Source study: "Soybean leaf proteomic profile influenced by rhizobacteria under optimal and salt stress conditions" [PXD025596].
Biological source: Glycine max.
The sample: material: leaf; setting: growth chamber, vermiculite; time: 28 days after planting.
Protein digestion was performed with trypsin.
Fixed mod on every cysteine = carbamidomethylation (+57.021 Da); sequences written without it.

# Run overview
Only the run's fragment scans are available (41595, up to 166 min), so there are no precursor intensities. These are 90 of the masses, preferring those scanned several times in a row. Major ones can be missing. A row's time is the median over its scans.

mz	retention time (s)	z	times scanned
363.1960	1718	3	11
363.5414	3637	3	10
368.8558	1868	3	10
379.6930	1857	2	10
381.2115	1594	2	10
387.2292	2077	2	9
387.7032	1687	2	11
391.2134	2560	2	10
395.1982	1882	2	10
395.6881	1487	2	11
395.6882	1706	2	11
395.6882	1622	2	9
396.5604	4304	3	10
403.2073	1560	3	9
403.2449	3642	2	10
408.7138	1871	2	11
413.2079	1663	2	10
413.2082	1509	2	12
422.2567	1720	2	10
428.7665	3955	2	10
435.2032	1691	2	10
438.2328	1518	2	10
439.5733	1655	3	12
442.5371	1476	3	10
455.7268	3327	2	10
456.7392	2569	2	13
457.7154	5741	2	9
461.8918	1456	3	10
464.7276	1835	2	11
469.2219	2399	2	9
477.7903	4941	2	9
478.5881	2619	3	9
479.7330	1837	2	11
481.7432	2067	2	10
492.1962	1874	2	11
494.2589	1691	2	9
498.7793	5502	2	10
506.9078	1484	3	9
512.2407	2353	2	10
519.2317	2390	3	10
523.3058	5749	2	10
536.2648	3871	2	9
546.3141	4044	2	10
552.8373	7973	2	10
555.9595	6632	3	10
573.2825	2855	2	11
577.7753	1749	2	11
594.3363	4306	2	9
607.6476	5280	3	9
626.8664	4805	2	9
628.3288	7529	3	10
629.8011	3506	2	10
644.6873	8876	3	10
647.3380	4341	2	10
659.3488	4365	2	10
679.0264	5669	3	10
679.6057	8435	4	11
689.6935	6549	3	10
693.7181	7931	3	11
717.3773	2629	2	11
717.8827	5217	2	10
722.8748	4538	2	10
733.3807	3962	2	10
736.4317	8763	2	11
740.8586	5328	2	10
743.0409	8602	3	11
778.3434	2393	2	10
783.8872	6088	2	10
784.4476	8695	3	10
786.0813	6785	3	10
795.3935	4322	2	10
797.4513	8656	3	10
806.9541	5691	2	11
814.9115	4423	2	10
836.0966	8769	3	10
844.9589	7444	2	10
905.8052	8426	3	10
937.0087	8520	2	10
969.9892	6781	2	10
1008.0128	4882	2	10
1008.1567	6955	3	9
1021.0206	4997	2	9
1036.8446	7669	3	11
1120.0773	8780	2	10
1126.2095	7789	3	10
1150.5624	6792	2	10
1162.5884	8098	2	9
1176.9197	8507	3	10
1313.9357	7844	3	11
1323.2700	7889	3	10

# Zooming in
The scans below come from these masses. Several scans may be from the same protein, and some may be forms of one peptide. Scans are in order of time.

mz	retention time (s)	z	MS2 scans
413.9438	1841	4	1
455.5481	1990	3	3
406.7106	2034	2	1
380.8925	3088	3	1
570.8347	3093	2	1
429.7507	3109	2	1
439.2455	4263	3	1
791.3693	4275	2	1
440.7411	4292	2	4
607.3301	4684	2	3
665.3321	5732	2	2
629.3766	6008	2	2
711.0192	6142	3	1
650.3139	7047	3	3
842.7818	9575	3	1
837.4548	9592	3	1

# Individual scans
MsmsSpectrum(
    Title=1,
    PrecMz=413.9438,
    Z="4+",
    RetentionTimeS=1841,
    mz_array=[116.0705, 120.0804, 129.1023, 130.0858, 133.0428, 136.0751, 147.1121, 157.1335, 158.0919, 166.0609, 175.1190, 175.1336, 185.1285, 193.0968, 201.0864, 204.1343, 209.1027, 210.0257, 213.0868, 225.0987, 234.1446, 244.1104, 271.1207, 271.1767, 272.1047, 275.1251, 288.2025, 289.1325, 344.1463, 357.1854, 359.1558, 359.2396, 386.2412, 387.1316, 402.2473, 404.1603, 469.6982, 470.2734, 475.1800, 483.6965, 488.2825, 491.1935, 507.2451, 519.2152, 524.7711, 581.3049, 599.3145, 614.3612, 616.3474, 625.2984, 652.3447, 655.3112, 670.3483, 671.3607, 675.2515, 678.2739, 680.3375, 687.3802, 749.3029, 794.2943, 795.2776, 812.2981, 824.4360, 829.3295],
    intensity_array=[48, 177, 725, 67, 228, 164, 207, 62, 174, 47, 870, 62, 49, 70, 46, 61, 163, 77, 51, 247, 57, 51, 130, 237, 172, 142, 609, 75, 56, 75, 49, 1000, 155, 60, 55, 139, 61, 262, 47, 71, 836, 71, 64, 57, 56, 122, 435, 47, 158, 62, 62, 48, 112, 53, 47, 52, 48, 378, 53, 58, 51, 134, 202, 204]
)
Marked peaks:
a1: 133.04
internal AL-CO: 157.13
y1-NH3: 158.09
y1: 175.12
internal AL: 185.13
internal EA: 201.09
internal HA: 209.10
internal SH: 225.10
b2-H2O: 271.12
y2-NH3: 271.18
b2-NH3: 272.10
internal HH: 275.13
y2: 288.20
b2: 289.13
y3: 359.24
b3-NH3: 387.13
b3: 404.16
y4-H2O: 470.27
b8-NH3++: 475.18
b8++: 483.70
y4: 488.28
b4: 491.19
b9++: 519.22
y9++: 524.77
y5-NH3: 599.31
y5: 616.35
y11++: 625.30
y6-NH3: 670.35
b6-NH3: 675.25
y6: 687.38
b7-NH3: 812.30
y7: 824.44
b7: 829.33
What it could be:
  CKDSNSHHAQEALR [0.95]
From: Uncharacterized protein (C6SWZ6)

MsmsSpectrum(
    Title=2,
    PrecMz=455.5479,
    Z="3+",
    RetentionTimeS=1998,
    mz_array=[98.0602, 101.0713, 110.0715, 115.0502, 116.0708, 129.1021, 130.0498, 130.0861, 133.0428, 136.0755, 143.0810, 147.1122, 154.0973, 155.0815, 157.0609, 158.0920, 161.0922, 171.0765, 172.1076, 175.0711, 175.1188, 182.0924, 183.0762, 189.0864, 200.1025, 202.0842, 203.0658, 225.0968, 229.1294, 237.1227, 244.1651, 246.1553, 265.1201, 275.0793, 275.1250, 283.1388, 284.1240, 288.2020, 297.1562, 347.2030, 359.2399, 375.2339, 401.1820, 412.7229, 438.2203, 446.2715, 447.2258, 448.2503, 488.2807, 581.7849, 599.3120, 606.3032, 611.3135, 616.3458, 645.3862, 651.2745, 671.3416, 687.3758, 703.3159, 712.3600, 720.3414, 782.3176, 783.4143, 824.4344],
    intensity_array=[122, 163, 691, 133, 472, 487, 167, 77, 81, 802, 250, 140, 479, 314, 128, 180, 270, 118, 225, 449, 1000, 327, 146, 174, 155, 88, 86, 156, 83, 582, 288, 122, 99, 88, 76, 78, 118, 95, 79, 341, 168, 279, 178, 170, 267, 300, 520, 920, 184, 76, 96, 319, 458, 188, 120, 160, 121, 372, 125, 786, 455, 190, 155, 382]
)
Against scan 1, this peptide measures about 288.12 Da lighter. Recurring here: that scan's y1, y2, y3, y4, y5, y6 and y7. Moved by the same mass: that scan's b4 to 203.07 (b2 here).
Marked peaks:
immonium Q: 101.07
immonium H: 110.07
y1-NH3: 158.09
a2: 175.07
y1: 175.12
b2: 203.07
y2: 288.20
y3: 359.24
y7++: 412.72
y4: 488.28
y10++: 581.78
y5-NH3: 599.31
y5: 616.35
y6: 687.38
y7: 824.43
What it could be:
  DSNSHHAQEALR [0.99]
From: Uncharacterized protein (C6SWZ6)
Probably mixed in: QATYTTAR (2+, m/z 456.23): b2 200.10, y2 246.16, y3 347.20, y4 448.25, y5 611.31, y6 712.36

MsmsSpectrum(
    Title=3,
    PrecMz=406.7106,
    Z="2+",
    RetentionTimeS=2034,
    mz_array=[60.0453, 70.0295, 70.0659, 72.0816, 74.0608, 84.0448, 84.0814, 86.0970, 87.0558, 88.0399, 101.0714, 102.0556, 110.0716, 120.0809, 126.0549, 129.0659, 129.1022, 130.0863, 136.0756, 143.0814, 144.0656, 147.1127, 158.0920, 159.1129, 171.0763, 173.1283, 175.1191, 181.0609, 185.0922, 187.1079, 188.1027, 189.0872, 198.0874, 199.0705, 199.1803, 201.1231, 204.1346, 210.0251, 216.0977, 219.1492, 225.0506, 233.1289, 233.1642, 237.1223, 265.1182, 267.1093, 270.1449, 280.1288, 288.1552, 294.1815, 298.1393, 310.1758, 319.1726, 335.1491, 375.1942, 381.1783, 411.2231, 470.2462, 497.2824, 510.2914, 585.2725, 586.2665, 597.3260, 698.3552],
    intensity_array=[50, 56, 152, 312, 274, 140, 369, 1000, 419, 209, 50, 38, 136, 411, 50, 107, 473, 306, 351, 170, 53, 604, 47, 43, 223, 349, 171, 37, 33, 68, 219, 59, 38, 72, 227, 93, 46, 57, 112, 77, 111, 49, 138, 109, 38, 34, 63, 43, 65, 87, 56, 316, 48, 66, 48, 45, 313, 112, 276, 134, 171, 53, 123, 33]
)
Marked peaks:
immonium S: 60.05
immonium V: 72.08
immonium T: 74.06
immonium K-NH3: 84.08
a1: 87.06
y1-H2O: 129.10
y1-NH3: 130.09
immonium Y: 136.08
y1: 147.11
a2: 188.10
b2-H2O: 198.09
b2-NH3: 199.07
b2: 216.10
internal TSV-H2O: 270.14
internal TSV: 288.16
y2: 310.18
y3: 411.22
y4: 510.29
y5: 597.33
What it could be:
  NTSVTYK [0.90]
From: Tr-type G domain-containing protein (LOC100794574, I1LA71)

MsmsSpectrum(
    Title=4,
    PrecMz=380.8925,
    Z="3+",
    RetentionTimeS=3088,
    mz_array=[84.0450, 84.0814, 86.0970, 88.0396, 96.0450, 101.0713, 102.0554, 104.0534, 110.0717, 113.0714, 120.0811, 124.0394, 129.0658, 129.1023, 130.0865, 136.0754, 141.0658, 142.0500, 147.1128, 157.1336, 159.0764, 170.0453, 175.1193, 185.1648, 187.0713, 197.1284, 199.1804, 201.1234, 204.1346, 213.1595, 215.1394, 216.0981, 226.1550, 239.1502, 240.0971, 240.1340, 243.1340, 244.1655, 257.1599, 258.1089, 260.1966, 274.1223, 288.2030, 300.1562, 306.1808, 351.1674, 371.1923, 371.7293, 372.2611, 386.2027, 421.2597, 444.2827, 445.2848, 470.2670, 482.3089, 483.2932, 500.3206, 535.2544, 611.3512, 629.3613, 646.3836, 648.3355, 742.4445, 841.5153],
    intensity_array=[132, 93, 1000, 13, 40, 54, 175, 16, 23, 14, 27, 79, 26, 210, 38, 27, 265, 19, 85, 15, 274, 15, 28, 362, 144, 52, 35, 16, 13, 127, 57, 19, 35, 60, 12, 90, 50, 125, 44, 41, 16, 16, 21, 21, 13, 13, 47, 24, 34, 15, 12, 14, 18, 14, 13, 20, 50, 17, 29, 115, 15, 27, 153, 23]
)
Marked peaks:
immonium E-H2O: 84.05
immonium K-NH3: 84.08
immonium L/I: 86.10
immonium Q: 101.07
immonium E: 102.06
y1-H2O: 129.10
y1-NH3: 130.09
y1: 147.11
a2: 159.08
internal IV-CO: 185.16
b2: 187.07
internal IV: 213.16
internal EI-CO: 215.14
y2-H2O: 226.16
internal EQ-H2O: 240.10
internal EI: 243.13
y2: 244.17
internal QK: 257.16
internal EQ: 258.11
b3: 300.16
y5-H2O++: 306.18
internal LEQ: 371.19
y6++: 371.73
y3: 372.26
internal EQK: 386.20
y7++: 421.26
y4-H2O: 482.31
y4-NH3: 483.29
y4: 500.32
y5-H2O: 611.35
y5: 629.36
y6: 742.44
y7: 841.52
What it could be:
  GEIVLEQKPK [0.99]
From: Gamma-tocopherol methyltransferase (LOC732543, Q56GA2)

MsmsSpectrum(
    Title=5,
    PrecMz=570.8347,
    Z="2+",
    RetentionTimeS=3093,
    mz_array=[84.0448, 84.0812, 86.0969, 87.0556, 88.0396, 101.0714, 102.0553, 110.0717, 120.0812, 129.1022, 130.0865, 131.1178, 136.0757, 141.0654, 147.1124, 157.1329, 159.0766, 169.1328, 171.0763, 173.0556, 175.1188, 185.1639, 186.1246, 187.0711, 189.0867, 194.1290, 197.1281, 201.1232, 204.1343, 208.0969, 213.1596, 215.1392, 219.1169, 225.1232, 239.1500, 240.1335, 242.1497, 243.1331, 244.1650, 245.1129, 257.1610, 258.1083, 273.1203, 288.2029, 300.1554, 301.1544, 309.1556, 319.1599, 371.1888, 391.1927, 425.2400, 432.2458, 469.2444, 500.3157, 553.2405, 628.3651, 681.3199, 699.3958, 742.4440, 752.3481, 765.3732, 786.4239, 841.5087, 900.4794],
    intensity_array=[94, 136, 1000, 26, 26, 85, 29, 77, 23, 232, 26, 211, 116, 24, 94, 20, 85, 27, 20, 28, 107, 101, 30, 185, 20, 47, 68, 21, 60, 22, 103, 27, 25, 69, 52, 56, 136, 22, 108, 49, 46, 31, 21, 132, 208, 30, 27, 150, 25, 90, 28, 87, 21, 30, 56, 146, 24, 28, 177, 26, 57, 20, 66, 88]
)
The same neutral mass as scan 4, in a different charge state and at about the same time. Shared peaks include scan 4's b2, b3, y1, y2, y4, y6 and y7.
Marked peaks:
immonium E-H2O: 84.04
immonium K-NH3: 84.08
immonium L/I: 86.10
immonium Q: 101.07
immonium E: 102.06
y1-H2O: 129.10
y1-NH3: 130.09
y1: 147.11
a2: 159.08
b2: 187.07
y2: 244.17
b3: 300.16
internal LEQ: 371.19
y4: 500.32
y6: 742.44
y7: 841.51
What it could be:
  GEIVLEQKPK [0.99]
From: Gamma-tocopherol methyltransferase (LOC732543, Q56GA2)

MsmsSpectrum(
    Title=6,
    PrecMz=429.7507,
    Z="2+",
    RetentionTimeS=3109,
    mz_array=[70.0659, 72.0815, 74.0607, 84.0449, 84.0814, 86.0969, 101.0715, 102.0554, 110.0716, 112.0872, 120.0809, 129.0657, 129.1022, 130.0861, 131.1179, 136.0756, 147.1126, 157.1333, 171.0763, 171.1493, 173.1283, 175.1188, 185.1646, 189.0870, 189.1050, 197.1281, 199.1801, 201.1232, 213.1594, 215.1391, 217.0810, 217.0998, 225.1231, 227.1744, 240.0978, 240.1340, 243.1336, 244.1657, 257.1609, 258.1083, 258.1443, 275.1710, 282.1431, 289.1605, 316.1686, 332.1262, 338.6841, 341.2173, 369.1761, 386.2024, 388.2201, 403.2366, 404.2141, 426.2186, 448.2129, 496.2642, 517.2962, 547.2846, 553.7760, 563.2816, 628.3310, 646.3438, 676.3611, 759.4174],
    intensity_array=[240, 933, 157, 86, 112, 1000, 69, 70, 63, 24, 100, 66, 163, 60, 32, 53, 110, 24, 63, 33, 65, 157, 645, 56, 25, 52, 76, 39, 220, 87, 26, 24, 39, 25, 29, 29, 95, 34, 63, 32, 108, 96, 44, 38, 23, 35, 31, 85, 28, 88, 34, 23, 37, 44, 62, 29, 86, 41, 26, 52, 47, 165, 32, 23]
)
Marked peaks:
immonium V: 72.08
immonium E-H2O: 84.04
immonium K-NH3: 84.08
immonium L/I: 86.10
immonium Q: 101.07
immonium E: 102.06
y1-H2O: 129.10
y1-NH3: 130.09
y1: 147.11
a2: 185.16
b2: 213.16
internal LE-CO: 215.14
internal LE-H2O: 225.12
internal EQ-H2O: 240.10
internal LE: 243.13
y2-H2O: 257.16
internal EQ: 258.11
y2-NH3: 258.14
y2: 275.17
y3-H2O: 386.20
y3: 404.21
y4: 517.30
y5-H2O: 628.33
y5: 646.34
y6: 759.42
What it could be:
  VLEIEQK [0.95]
From: Uncharacterized protein (LOC100793432, I1KCS5)

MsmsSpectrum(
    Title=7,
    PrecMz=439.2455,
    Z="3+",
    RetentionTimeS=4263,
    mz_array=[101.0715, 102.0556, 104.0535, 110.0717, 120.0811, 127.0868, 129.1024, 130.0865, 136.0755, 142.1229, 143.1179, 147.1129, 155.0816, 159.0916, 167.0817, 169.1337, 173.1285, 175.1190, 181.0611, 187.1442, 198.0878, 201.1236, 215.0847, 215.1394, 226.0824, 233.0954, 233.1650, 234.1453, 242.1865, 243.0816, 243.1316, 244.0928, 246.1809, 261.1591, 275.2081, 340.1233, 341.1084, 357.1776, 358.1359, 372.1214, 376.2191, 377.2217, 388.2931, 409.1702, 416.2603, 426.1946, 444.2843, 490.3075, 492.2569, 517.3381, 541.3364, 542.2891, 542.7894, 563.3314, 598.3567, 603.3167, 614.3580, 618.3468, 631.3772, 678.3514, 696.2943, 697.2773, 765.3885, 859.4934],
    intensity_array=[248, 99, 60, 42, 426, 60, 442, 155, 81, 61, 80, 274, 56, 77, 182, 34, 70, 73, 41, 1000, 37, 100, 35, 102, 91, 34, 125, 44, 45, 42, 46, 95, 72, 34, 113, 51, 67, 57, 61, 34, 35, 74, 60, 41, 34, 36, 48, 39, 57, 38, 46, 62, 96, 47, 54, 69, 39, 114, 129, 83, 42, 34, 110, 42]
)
Marked peaks:
immonium Q: 101.07
immonium E: 102.06
y1-H2O: 129.10
y1-NH3: 130.09
y1: 147.11
a2: 187.14
b2: 215.14
y2: 275.21
internal INE: 357.18
internal QND: 358.14
y3: 388.29
y4: 517.34
y9-H2O++: 542.29
y9-NH3++: 542.79
y5-NH3: 614.36
y5: 631.38
y7: 859.49
What it could be:
  TIQNDINELKK [0.99]
From: Uncharacterized protein (LOC100798854, K7N0D4)

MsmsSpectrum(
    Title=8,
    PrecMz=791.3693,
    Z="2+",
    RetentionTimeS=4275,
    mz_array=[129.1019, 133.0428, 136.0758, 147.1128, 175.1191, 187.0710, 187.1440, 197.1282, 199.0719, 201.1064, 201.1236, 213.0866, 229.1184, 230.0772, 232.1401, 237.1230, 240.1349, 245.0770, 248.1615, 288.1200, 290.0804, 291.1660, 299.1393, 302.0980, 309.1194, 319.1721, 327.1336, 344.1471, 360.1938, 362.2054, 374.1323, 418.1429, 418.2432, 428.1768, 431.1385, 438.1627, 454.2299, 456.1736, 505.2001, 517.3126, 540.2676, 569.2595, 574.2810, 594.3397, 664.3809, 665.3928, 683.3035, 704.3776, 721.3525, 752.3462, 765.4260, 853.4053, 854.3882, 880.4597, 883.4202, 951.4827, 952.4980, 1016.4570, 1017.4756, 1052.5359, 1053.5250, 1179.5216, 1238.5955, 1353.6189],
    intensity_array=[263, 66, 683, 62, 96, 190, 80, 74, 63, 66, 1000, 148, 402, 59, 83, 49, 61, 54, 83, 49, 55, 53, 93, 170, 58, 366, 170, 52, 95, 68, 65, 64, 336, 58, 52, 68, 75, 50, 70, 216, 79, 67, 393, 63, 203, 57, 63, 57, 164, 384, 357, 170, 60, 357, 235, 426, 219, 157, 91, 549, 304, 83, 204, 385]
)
Marked peaks:
y1: 175.12
internal GE: 187.07
a2: 201.12
b2: 229.12
y2: 232.14
internal ED: 245.08
internal GET: 288.12
internal EDG: 302.10
y3: 319.17
b3: 344.15
y4: 418.24
internal EDGE: 431.14
y5: 517.31
y6: 664.38
y7: 765.43
y8: 880.46
y9: 951.48
y10: 1052.54
y12: 1238.60
y13: 1353.62
What it could be:
  VEDGETADTFVVSGR [0.99]
From: Tr-type G domain-containing protein (LOC100794574, I1LA71)
Probably mixed in: DISGNDVSLNDYSGK (2+, m/z 792.36): y1 147.11, y3 291.17, y4 454.23, y5 569.26, y6 683.30, y8 883.42

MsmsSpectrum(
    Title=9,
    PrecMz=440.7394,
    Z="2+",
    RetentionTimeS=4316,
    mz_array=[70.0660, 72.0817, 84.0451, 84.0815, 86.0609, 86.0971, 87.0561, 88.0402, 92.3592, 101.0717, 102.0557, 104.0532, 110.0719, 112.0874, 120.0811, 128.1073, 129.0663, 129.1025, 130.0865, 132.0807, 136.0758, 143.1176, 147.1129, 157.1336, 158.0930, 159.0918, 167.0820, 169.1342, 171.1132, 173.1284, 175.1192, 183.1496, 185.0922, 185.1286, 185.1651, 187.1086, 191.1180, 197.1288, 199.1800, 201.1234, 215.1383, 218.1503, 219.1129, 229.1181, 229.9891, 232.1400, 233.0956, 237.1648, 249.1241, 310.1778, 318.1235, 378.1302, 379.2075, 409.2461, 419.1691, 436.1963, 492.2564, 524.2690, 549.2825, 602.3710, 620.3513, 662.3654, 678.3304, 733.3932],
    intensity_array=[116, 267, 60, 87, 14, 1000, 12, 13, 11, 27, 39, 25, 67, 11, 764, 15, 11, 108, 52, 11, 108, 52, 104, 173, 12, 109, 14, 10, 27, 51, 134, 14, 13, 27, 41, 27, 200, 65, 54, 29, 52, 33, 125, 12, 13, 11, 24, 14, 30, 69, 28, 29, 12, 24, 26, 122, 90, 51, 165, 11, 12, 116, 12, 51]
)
Marked peaks:
immonium L/I: 86.10
immonium R-NH3: 112.09
immonium F: 120.08
internal AI-CO: 157.13
y1-NH3: 158.09
y1: 175.12
internal AI: 185.13
a2: 191.12
internal IT-H2O: 197.13
internal IT: 215.14
b2: 219.11
y2-NH3: 318.12
y3-NH3: 419.17
y3: 436.20
y4: 549.28
y5: 662.37
What it could be:
  FAIITCR [0.99]
From: Gamma-tocopherol methyltransferase (LOC732543, Q56GA2)

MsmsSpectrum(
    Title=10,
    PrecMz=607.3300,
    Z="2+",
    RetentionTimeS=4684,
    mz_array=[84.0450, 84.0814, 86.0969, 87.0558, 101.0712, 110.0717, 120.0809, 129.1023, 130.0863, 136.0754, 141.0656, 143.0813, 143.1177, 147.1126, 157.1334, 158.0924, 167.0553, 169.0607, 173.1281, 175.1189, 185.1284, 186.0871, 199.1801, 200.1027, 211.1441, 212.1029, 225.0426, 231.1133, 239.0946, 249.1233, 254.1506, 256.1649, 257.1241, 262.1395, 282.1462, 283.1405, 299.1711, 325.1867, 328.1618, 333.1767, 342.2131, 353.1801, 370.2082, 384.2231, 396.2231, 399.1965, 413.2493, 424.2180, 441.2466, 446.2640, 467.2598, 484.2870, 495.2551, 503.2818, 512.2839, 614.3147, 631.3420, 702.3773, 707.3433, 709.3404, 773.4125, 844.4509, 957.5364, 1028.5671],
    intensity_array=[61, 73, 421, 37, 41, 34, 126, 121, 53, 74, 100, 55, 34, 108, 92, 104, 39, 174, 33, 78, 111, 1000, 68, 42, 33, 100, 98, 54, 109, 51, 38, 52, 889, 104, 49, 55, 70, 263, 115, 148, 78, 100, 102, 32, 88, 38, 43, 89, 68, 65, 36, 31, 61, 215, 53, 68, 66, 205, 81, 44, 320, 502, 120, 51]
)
Marked peaks:
immonium Q-NH3: 84.05
immonium K-NH3: 84.08
immonium L/I: 86.10
immonium N: 87.06
immonium Q: 101.07
y1-H2O: 129.10
y1-NH3: 130.09
internal AA: 143.08
y1: 147.11
internal AL-CO: 157.13
a2: 158.09
b2-NH3: 169.06
internal AL: 185.13
b2: 186.09
internal AQ: 200.10
internal ALA: 256.16
b3: 257.12
y2: 262.14
internal NAL: 299.17
internal AAQG: 328.16
y3: 333.18
a4: 342.21
b4-NH3: 353.18
b4: 370.21
a5: 413.25
b5-NH3: 424.22
b5: 441.25
y4: 446.26
a6: 484.29
b6-NH3: 495.26
y5: 503.28
b6: 512.28
y6-NH3: 614.31
y6: 631.34
y7: 702.38
y8: 773.41
y9: 844.45
y10: 957.54
y11: 1028.57
What it could be:
  ANALAAAQGLADK [0.99]
From: Gamma-tocopherol methyltransferase (LOC732543, Q56GA2)

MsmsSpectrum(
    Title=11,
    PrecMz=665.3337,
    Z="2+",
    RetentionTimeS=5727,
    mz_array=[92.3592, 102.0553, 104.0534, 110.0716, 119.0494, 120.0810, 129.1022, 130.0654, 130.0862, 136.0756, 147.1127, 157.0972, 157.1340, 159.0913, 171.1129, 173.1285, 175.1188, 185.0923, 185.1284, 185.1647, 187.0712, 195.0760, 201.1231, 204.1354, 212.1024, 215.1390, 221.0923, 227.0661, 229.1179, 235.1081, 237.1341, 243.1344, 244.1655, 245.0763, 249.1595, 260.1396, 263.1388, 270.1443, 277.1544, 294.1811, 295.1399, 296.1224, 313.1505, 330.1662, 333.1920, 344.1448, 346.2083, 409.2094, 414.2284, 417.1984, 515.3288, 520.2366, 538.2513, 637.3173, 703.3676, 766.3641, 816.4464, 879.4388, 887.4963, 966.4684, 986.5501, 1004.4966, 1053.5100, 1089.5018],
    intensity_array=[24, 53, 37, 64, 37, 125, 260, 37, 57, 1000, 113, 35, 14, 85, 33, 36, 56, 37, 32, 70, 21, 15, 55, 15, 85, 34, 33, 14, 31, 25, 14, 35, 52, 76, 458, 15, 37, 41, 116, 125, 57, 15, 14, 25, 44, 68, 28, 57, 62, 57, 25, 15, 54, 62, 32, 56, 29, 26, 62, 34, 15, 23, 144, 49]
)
Marked peaks:
immonium E: 102.06
immonium F: 120.08
y1-H2O: 129.10
y1-NH3: 130.09
immonium Y: 136.08
y1: 147.11
internal LS-CO: 173.13
internal LS: 201.12
internal LE-CO: 215.14
internal ED-H2O: 227.07
internal EV: 229.12
internal LE: 243.13
internal ED: 245.08
a2: 249.16
b2: 277.15
y2: 294.18
internal SLE: 330.17
internal VED: 344.14
y3: 409.21
internal SSLE: 417.20
y4-H2O: 520.24
y4: 538.25
y5: 637.32
y6: 766.36
y7: 879.44
y8: 966.47
y9: 1053.51
What it could be:
  YLSSLEVEDFK [0.99]
From: Uncharacterized protein (LOC100793432, I1KCS5)

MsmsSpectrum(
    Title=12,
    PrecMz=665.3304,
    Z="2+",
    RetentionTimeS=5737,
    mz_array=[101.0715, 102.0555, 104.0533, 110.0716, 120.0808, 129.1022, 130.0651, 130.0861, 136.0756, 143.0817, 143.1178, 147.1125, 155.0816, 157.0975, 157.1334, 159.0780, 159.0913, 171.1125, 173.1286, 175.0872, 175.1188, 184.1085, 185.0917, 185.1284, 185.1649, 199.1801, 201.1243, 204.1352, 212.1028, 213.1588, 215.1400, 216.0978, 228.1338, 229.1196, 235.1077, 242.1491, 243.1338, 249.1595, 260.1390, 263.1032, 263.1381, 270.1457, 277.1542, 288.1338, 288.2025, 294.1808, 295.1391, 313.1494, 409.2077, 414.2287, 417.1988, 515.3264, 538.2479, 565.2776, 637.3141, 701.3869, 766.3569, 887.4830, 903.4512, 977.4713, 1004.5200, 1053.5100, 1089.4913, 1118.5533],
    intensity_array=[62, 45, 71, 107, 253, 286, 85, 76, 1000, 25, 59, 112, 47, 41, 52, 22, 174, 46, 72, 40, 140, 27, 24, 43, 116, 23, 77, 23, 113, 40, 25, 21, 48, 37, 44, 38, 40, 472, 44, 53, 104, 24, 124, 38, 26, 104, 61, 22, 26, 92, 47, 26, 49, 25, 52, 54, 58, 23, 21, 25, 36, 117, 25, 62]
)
The same precursor as scan 11 and at about the same time. The peaks in common include scan 11's b2, y1, y2, y3, y4, y5, y6 and y9.
Marked peaks:
immonium E: 102.06
immonium F: 120.08
y1-H2O: 129.10
y1-NH3: 130.09
immonium Y: 136.08
y1: 147.11
internal LS-CO: 173.13
internal LS: 201.12
internal LE-CO: 215.14
internal EV: 229.12
internal DF-CO: 235.11
internal LE: 243.13
a2: 249.16
internal DF: 263.10
b2: 277.15
y2: 294.18
y3: 409.21
internal SSLE: 417.20
y4: 538.25
y5: 637.31
y6: 766.36
b8-H2O: 903.45
y9: 1053.51
What it could be:
  YLSSLEVEDFK [0.99]
From: Uncharacterized protein (LOC100793432, I1KCS5)

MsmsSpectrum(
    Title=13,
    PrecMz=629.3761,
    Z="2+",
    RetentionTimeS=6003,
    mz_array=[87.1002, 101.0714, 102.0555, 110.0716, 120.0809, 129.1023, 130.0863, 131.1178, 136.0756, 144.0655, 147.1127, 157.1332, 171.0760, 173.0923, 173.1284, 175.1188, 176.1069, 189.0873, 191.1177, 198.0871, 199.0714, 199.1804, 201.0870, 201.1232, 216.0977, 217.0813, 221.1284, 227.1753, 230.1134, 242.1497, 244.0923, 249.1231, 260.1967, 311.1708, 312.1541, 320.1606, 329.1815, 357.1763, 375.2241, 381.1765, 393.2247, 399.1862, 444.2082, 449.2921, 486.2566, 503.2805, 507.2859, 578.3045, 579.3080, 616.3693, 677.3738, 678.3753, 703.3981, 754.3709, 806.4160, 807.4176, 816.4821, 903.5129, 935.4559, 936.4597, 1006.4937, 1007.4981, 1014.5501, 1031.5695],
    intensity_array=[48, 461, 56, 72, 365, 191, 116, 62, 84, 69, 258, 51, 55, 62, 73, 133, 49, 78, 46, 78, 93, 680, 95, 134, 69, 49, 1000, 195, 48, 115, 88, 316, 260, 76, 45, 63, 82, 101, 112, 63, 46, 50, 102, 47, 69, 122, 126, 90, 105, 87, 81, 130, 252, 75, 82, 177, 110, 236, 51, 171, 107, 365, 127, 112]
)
Marked peaks:
immonium Q: 101.07
y1-H2O: 129.10
y1-NH3: 130.09
y1: 147.11
a2: 199.18
b2: 227.18
y2: 260.20
internal LQS-H2O: 311.17
internal LQS: 329.18
internal LQD: 357.18
y3: 375.22
internal SLQD: 444.21
y4-NH3: 486.26
y4: 503.28
y9-H2O++: 507.29
y5: 616.37
y6: 703.40
y7: 816.48
y8: 903.51
y9-NH3: 1014.55
y9: 1031.57
What it could be:
  LLQSLSLQDIK [0.99]
From: Gamma-tocopherol methyltransferase (LOC732543, Q56GA2)

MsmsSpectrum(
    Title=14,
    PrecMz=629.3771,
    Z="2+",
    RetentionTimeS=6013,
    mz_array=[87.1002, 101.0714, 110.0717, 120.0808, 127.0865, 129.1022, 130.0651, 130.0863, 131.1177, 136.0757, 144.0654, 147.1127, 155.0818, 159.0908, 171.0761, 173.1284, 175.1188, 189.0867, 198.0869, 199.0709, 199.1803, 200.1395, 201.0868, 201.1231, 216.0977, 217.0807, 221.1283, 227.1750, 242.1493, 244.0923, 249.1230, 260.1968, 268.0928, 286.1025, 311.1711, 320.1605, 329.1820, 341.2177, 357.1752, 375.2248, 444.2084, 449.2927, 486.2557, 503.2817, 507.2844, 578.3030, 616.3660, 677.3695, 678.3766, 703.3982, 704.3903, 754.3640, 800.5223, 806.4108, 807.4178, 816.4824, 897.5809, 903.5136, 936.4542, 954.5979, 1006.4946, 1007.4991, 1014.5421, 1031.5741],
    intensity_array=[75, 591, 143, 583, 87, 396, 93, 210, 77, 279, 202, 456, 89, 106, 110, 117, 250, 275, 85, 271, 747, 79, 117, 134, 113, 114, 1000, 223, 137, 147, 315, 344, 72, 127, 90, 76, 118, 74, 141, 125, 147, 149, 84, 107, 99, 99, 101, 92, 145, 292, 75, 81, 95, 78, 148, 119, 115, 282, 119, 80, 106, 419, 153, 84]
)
Same precursor as scan 13 and at about the same time. Shared peaks include scan 13's y2, y3, y4, y5, y6, y7, y8 and y9.
Marked peaks:
immonium Q: 101.07
y1-H2O: 129.10
y1-NH3: 130.09
y1: 147.11
a2: 199.18
b2: 227.18
y2: 260.20
internal LQS-H2O: 311.17
internal LQS: 329.18
internal LQD: 357.18
y3: 375.22
internal SLQD: 444.21
y4-NH3: 486.26
y4: 503.28
y9-H2O++: 507.28
y5: 616.37
y6: 703.40
y7: 816.48
y8: 903.51
y9-NH3: 1014.54
y9: 1031.57
What it could be:
  LLQSLSLQDIK [0.99]
From: Gamma-tocopherol methyltransferase (LOC732543, Q56GA2)

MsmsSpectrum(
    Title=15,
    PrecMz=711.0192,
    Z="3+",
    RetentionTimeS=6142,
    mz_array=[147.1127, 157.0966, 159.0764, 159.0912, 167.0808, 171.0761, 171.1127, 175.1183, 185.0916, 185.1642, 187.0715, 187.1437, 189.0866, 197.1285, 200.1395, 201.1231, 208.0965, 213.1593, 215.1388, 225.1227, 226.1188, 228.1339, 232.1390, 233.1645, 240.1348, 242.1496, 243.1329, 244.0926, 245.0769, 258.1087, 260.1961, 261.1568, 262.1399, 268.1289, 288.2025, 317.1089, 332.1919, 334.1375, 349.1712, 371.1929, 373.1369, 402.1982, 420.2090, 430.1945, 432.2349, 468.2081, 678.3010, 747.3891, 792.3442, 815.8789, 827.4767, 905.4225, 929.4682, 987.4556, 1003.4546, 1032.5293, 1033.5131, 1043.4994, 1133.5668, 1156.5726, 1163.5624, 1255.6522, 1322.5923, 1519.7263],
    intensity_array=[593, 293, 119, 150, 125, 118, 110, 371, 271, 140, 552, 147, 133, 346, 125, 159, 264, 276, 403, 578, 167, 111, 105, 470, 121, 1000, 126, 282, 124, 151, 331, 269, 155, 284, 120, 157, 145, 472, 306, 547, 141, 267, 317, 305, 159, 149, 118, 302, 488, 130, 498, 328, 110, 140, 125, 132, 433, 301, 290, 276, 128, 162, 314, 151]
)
Marked peaks:
y1: 147.11
b2-NH3: 225.12
b2: 242.15
y2: 262.14
y3: 349.17
b3: 371.19
internal QDE: 373.14
y4-H2O: 402.20
y4: 420.21
y6: 678.30
y7: 792.34
y14-NH3++: 815.88
y8: 905.42
y9: 1033.51
y13: 1519.73
What it could be:
  LQEIQDELEKINEEASDK [0.99]
From: Uncharacterized protein (LOC100793432, I1KCS5)

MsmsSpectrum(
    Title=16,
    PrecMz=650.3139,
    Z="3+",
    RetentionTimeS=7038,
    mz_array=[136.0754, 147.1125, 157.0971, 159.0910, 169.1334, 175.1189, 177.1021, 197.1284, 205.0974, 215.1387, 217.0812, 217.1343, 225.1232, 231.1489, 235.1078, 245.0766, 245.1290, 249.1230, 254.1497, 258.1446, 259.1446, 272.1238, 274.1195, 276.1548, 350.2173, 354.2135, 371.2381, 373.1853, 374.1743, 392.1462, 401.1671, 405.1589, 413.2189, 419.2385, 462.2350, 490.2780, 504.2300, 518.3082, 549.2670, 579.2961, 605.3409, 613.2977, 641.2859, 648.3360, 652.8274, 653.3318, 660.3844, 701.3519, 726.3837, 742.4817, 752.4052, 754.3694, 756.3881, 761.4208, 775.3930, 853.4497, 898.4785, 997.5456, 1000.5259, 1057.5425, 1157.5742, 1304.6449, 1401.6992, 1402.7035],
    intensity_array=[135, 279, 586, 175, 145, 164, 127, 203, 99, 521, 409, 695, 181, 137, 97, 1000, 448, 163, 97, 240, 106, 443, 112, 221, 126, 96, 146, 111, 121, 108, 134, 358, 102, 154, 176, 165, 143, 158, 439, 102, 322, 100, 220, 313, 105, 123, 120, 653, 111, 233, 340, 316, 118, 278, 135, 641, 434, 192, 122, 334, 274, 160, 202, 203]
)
Marked peaks:
y1: 147.11
b2: 157.10
immonium W: 159.09
y2-H2O: 258.14
b3: 272.12
y2: 276.15
internal VHL: 350.22
internal VSW: 373.19
internal EFP: 374.17
internal DEF: 392.15
b4: 401.17
internal PFC: 405.16
y3: 462.24
internal PFCV: 504.23
y4: 549.27
y9++: 579.30
internal PFCVH: 641.29
y5: 648.34
y10++: 652.83
y10++ isotope: 653.33
y11++: 701.35
internal PFCVHL: 754.37
y6: 761.42
y7: 898.48
y8: 997.55
y9: 1157.57
y10: 1304.64
y11: 1401.70
y11 isotope: 1402.70
What it could be:
  GVDEFPFCVHLVSWEK [0.99]
From: Uncharacterized protein (C6SWZ6)

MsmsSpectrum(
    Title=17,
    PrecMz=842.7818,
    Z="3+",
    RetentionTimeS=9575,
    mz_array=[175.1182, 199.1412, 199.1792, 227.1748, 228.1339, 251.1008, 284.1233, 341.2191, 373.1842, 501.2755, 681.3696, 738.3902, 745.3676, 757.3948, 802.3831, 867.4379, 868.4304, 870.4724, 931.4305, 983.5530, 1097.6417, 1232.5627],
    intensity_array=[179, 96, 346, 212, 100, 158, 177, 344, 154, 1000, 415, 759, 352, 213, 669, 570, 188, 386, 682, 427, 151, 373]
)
Marked peaks:
y1: 175.12
a2: 199.18
b2: 227.17
internal LN: 228.13
internal EGP: 284.12
b3: 341.22
y6++: 373.18
y4: 501.28
y6-CH4SO: 681.37
y7-CH4SO: 738.39
y6: 745.37
b7: 757.39
y7: 802.38
b8: 870.47
y8: 931.43
b9: 983.55
y11: 1232.56
What it could be:
  ILNMVEGILLVVDSVEGPM[Oxidation]PQTR [0.99]
From: Tr-type G domain-containing protein (LOC100794574, I1LA71)

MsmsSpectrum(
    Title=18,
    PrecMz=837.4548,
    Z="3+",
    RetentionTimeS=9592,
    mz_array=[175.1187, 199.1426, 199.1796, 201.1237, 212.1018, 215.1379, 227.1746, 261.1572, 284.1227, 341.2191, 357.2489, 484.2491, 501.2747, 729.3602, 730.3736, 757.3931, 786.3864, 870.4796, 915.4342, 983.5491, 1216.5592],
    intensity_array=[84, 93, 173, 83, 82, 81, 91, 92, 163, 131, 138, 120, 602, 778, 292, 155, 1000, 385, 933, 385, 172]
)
Compared with scan 17, this peptide measures about 15.98 Da lighter. Recurring here: scan 17's b2, b3, b7, b8, b9, y1 and y4. Shifted by that mass: that scan's y7 to 786.39, y8 to 915.43, y11 to 1216.56.
Marked peaks:
y1: 175.12
internal VV: 199.14
a2: 199.18
b2: 227.17
internal EGP: 284.12
b3: 341.22
y4-NH3: 484.25
y4: 501.27
y6: 729.36
b7: 757.39
y7: 786.39
b8: 870.48
y8: 915.43
b9: 983.55
y11: 1216.56
What it could be:
  ILNMVEGILLVVDSVEGPMPQTR [0.90]
From: Tr-type G domain-containing protein (LOC100794574, I1LA71)

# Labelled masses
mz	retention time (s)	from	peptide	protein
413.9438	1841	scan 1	CKDSNSHHAQEALR	Uncharacterized protein (C6SWZ6)
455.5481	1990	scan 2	DSNSHHAQEALR	Uncharacterized protein (C6SWZ6)
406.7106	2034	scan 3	NTSVTYK	Tr-type G domain-containing protein (I1LA71)
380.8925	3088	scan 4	GEIVLEQKPK	Gamma-tocopherol methyltransferase (Q56GA2)
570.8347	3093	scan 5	GEIVLEQKPK	Gamma-tocopherol methyltransferase (Q56GA2)
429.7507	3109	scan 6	VLEIEQK	Uncharacterized protein (I1KCS5)
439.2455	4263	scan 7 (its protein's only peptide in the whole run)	TIQNDINELKK	Uncharacterized protein (K7N0D4) (rests on one peptide)
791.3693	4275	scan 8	VEDGETADTFVVSGR	Tr-type G domain-containing protein (I1LA71)
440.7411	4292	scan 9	FAIITCR	Gamma-tocopherol methyltransferase (Q56GA2)
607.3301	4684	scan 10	ANALAAAQGLADK	Gamma-tocopherol methyltransferase (Q56GA2)
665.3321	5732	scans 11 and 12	YLSSLEVEDFK	Uncharacterized protein (I1KCS5)
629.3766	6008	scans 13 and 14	LLQSLSLQDIK	Gamma-tocopherol methyltransferase (Q56GA2)
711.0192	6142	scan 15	LQEIQDELEKINEEASDK	Uncharacterized protein (I1KCS5)
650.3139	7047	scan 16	GVDEFPFCVHLVSWEK	Uncharacterized protein (C6SWZ6)
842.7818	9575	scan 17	ILNMVEGILLVVDSVEGPM[Oxidation]PQTR	Tr-type G domain-containing protein (I1LA71)
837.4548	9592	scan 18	ILNMVEGILLVVDSVEGPMPQTR	Tr-type G domain-containing protein (I1LA71)

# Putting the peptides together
- Scans 1, 2 and 16: 3 peptides of Uncharacterized protein (C6SWZ6). These scans cover residues 42-57 and 140-153 of its 230 residues.
- Scans 3, 8, 17 and 18: 3 peptides of Tr-type G domain-containing protein (LOC100794574, I1LA71). These scans cover residues 142-148, 170-192 and 429-443 of its 680 residues.
- Scans 4, 5, 9, 10, 13 and 14: 4 peptides of Gamma-tocopherol methyltransferase (LOC732543, Q56GA2). These scans cover residues 49-58, 167-179, 275-285 and 341-347 of its 350 residues.
- Scans 6, 11, 12 and 15: 3 peptides of Uncharacterized protein (LOC100793432, I1KCS5). These scans cover residues 32-56 and 103-113 of its 264 residues.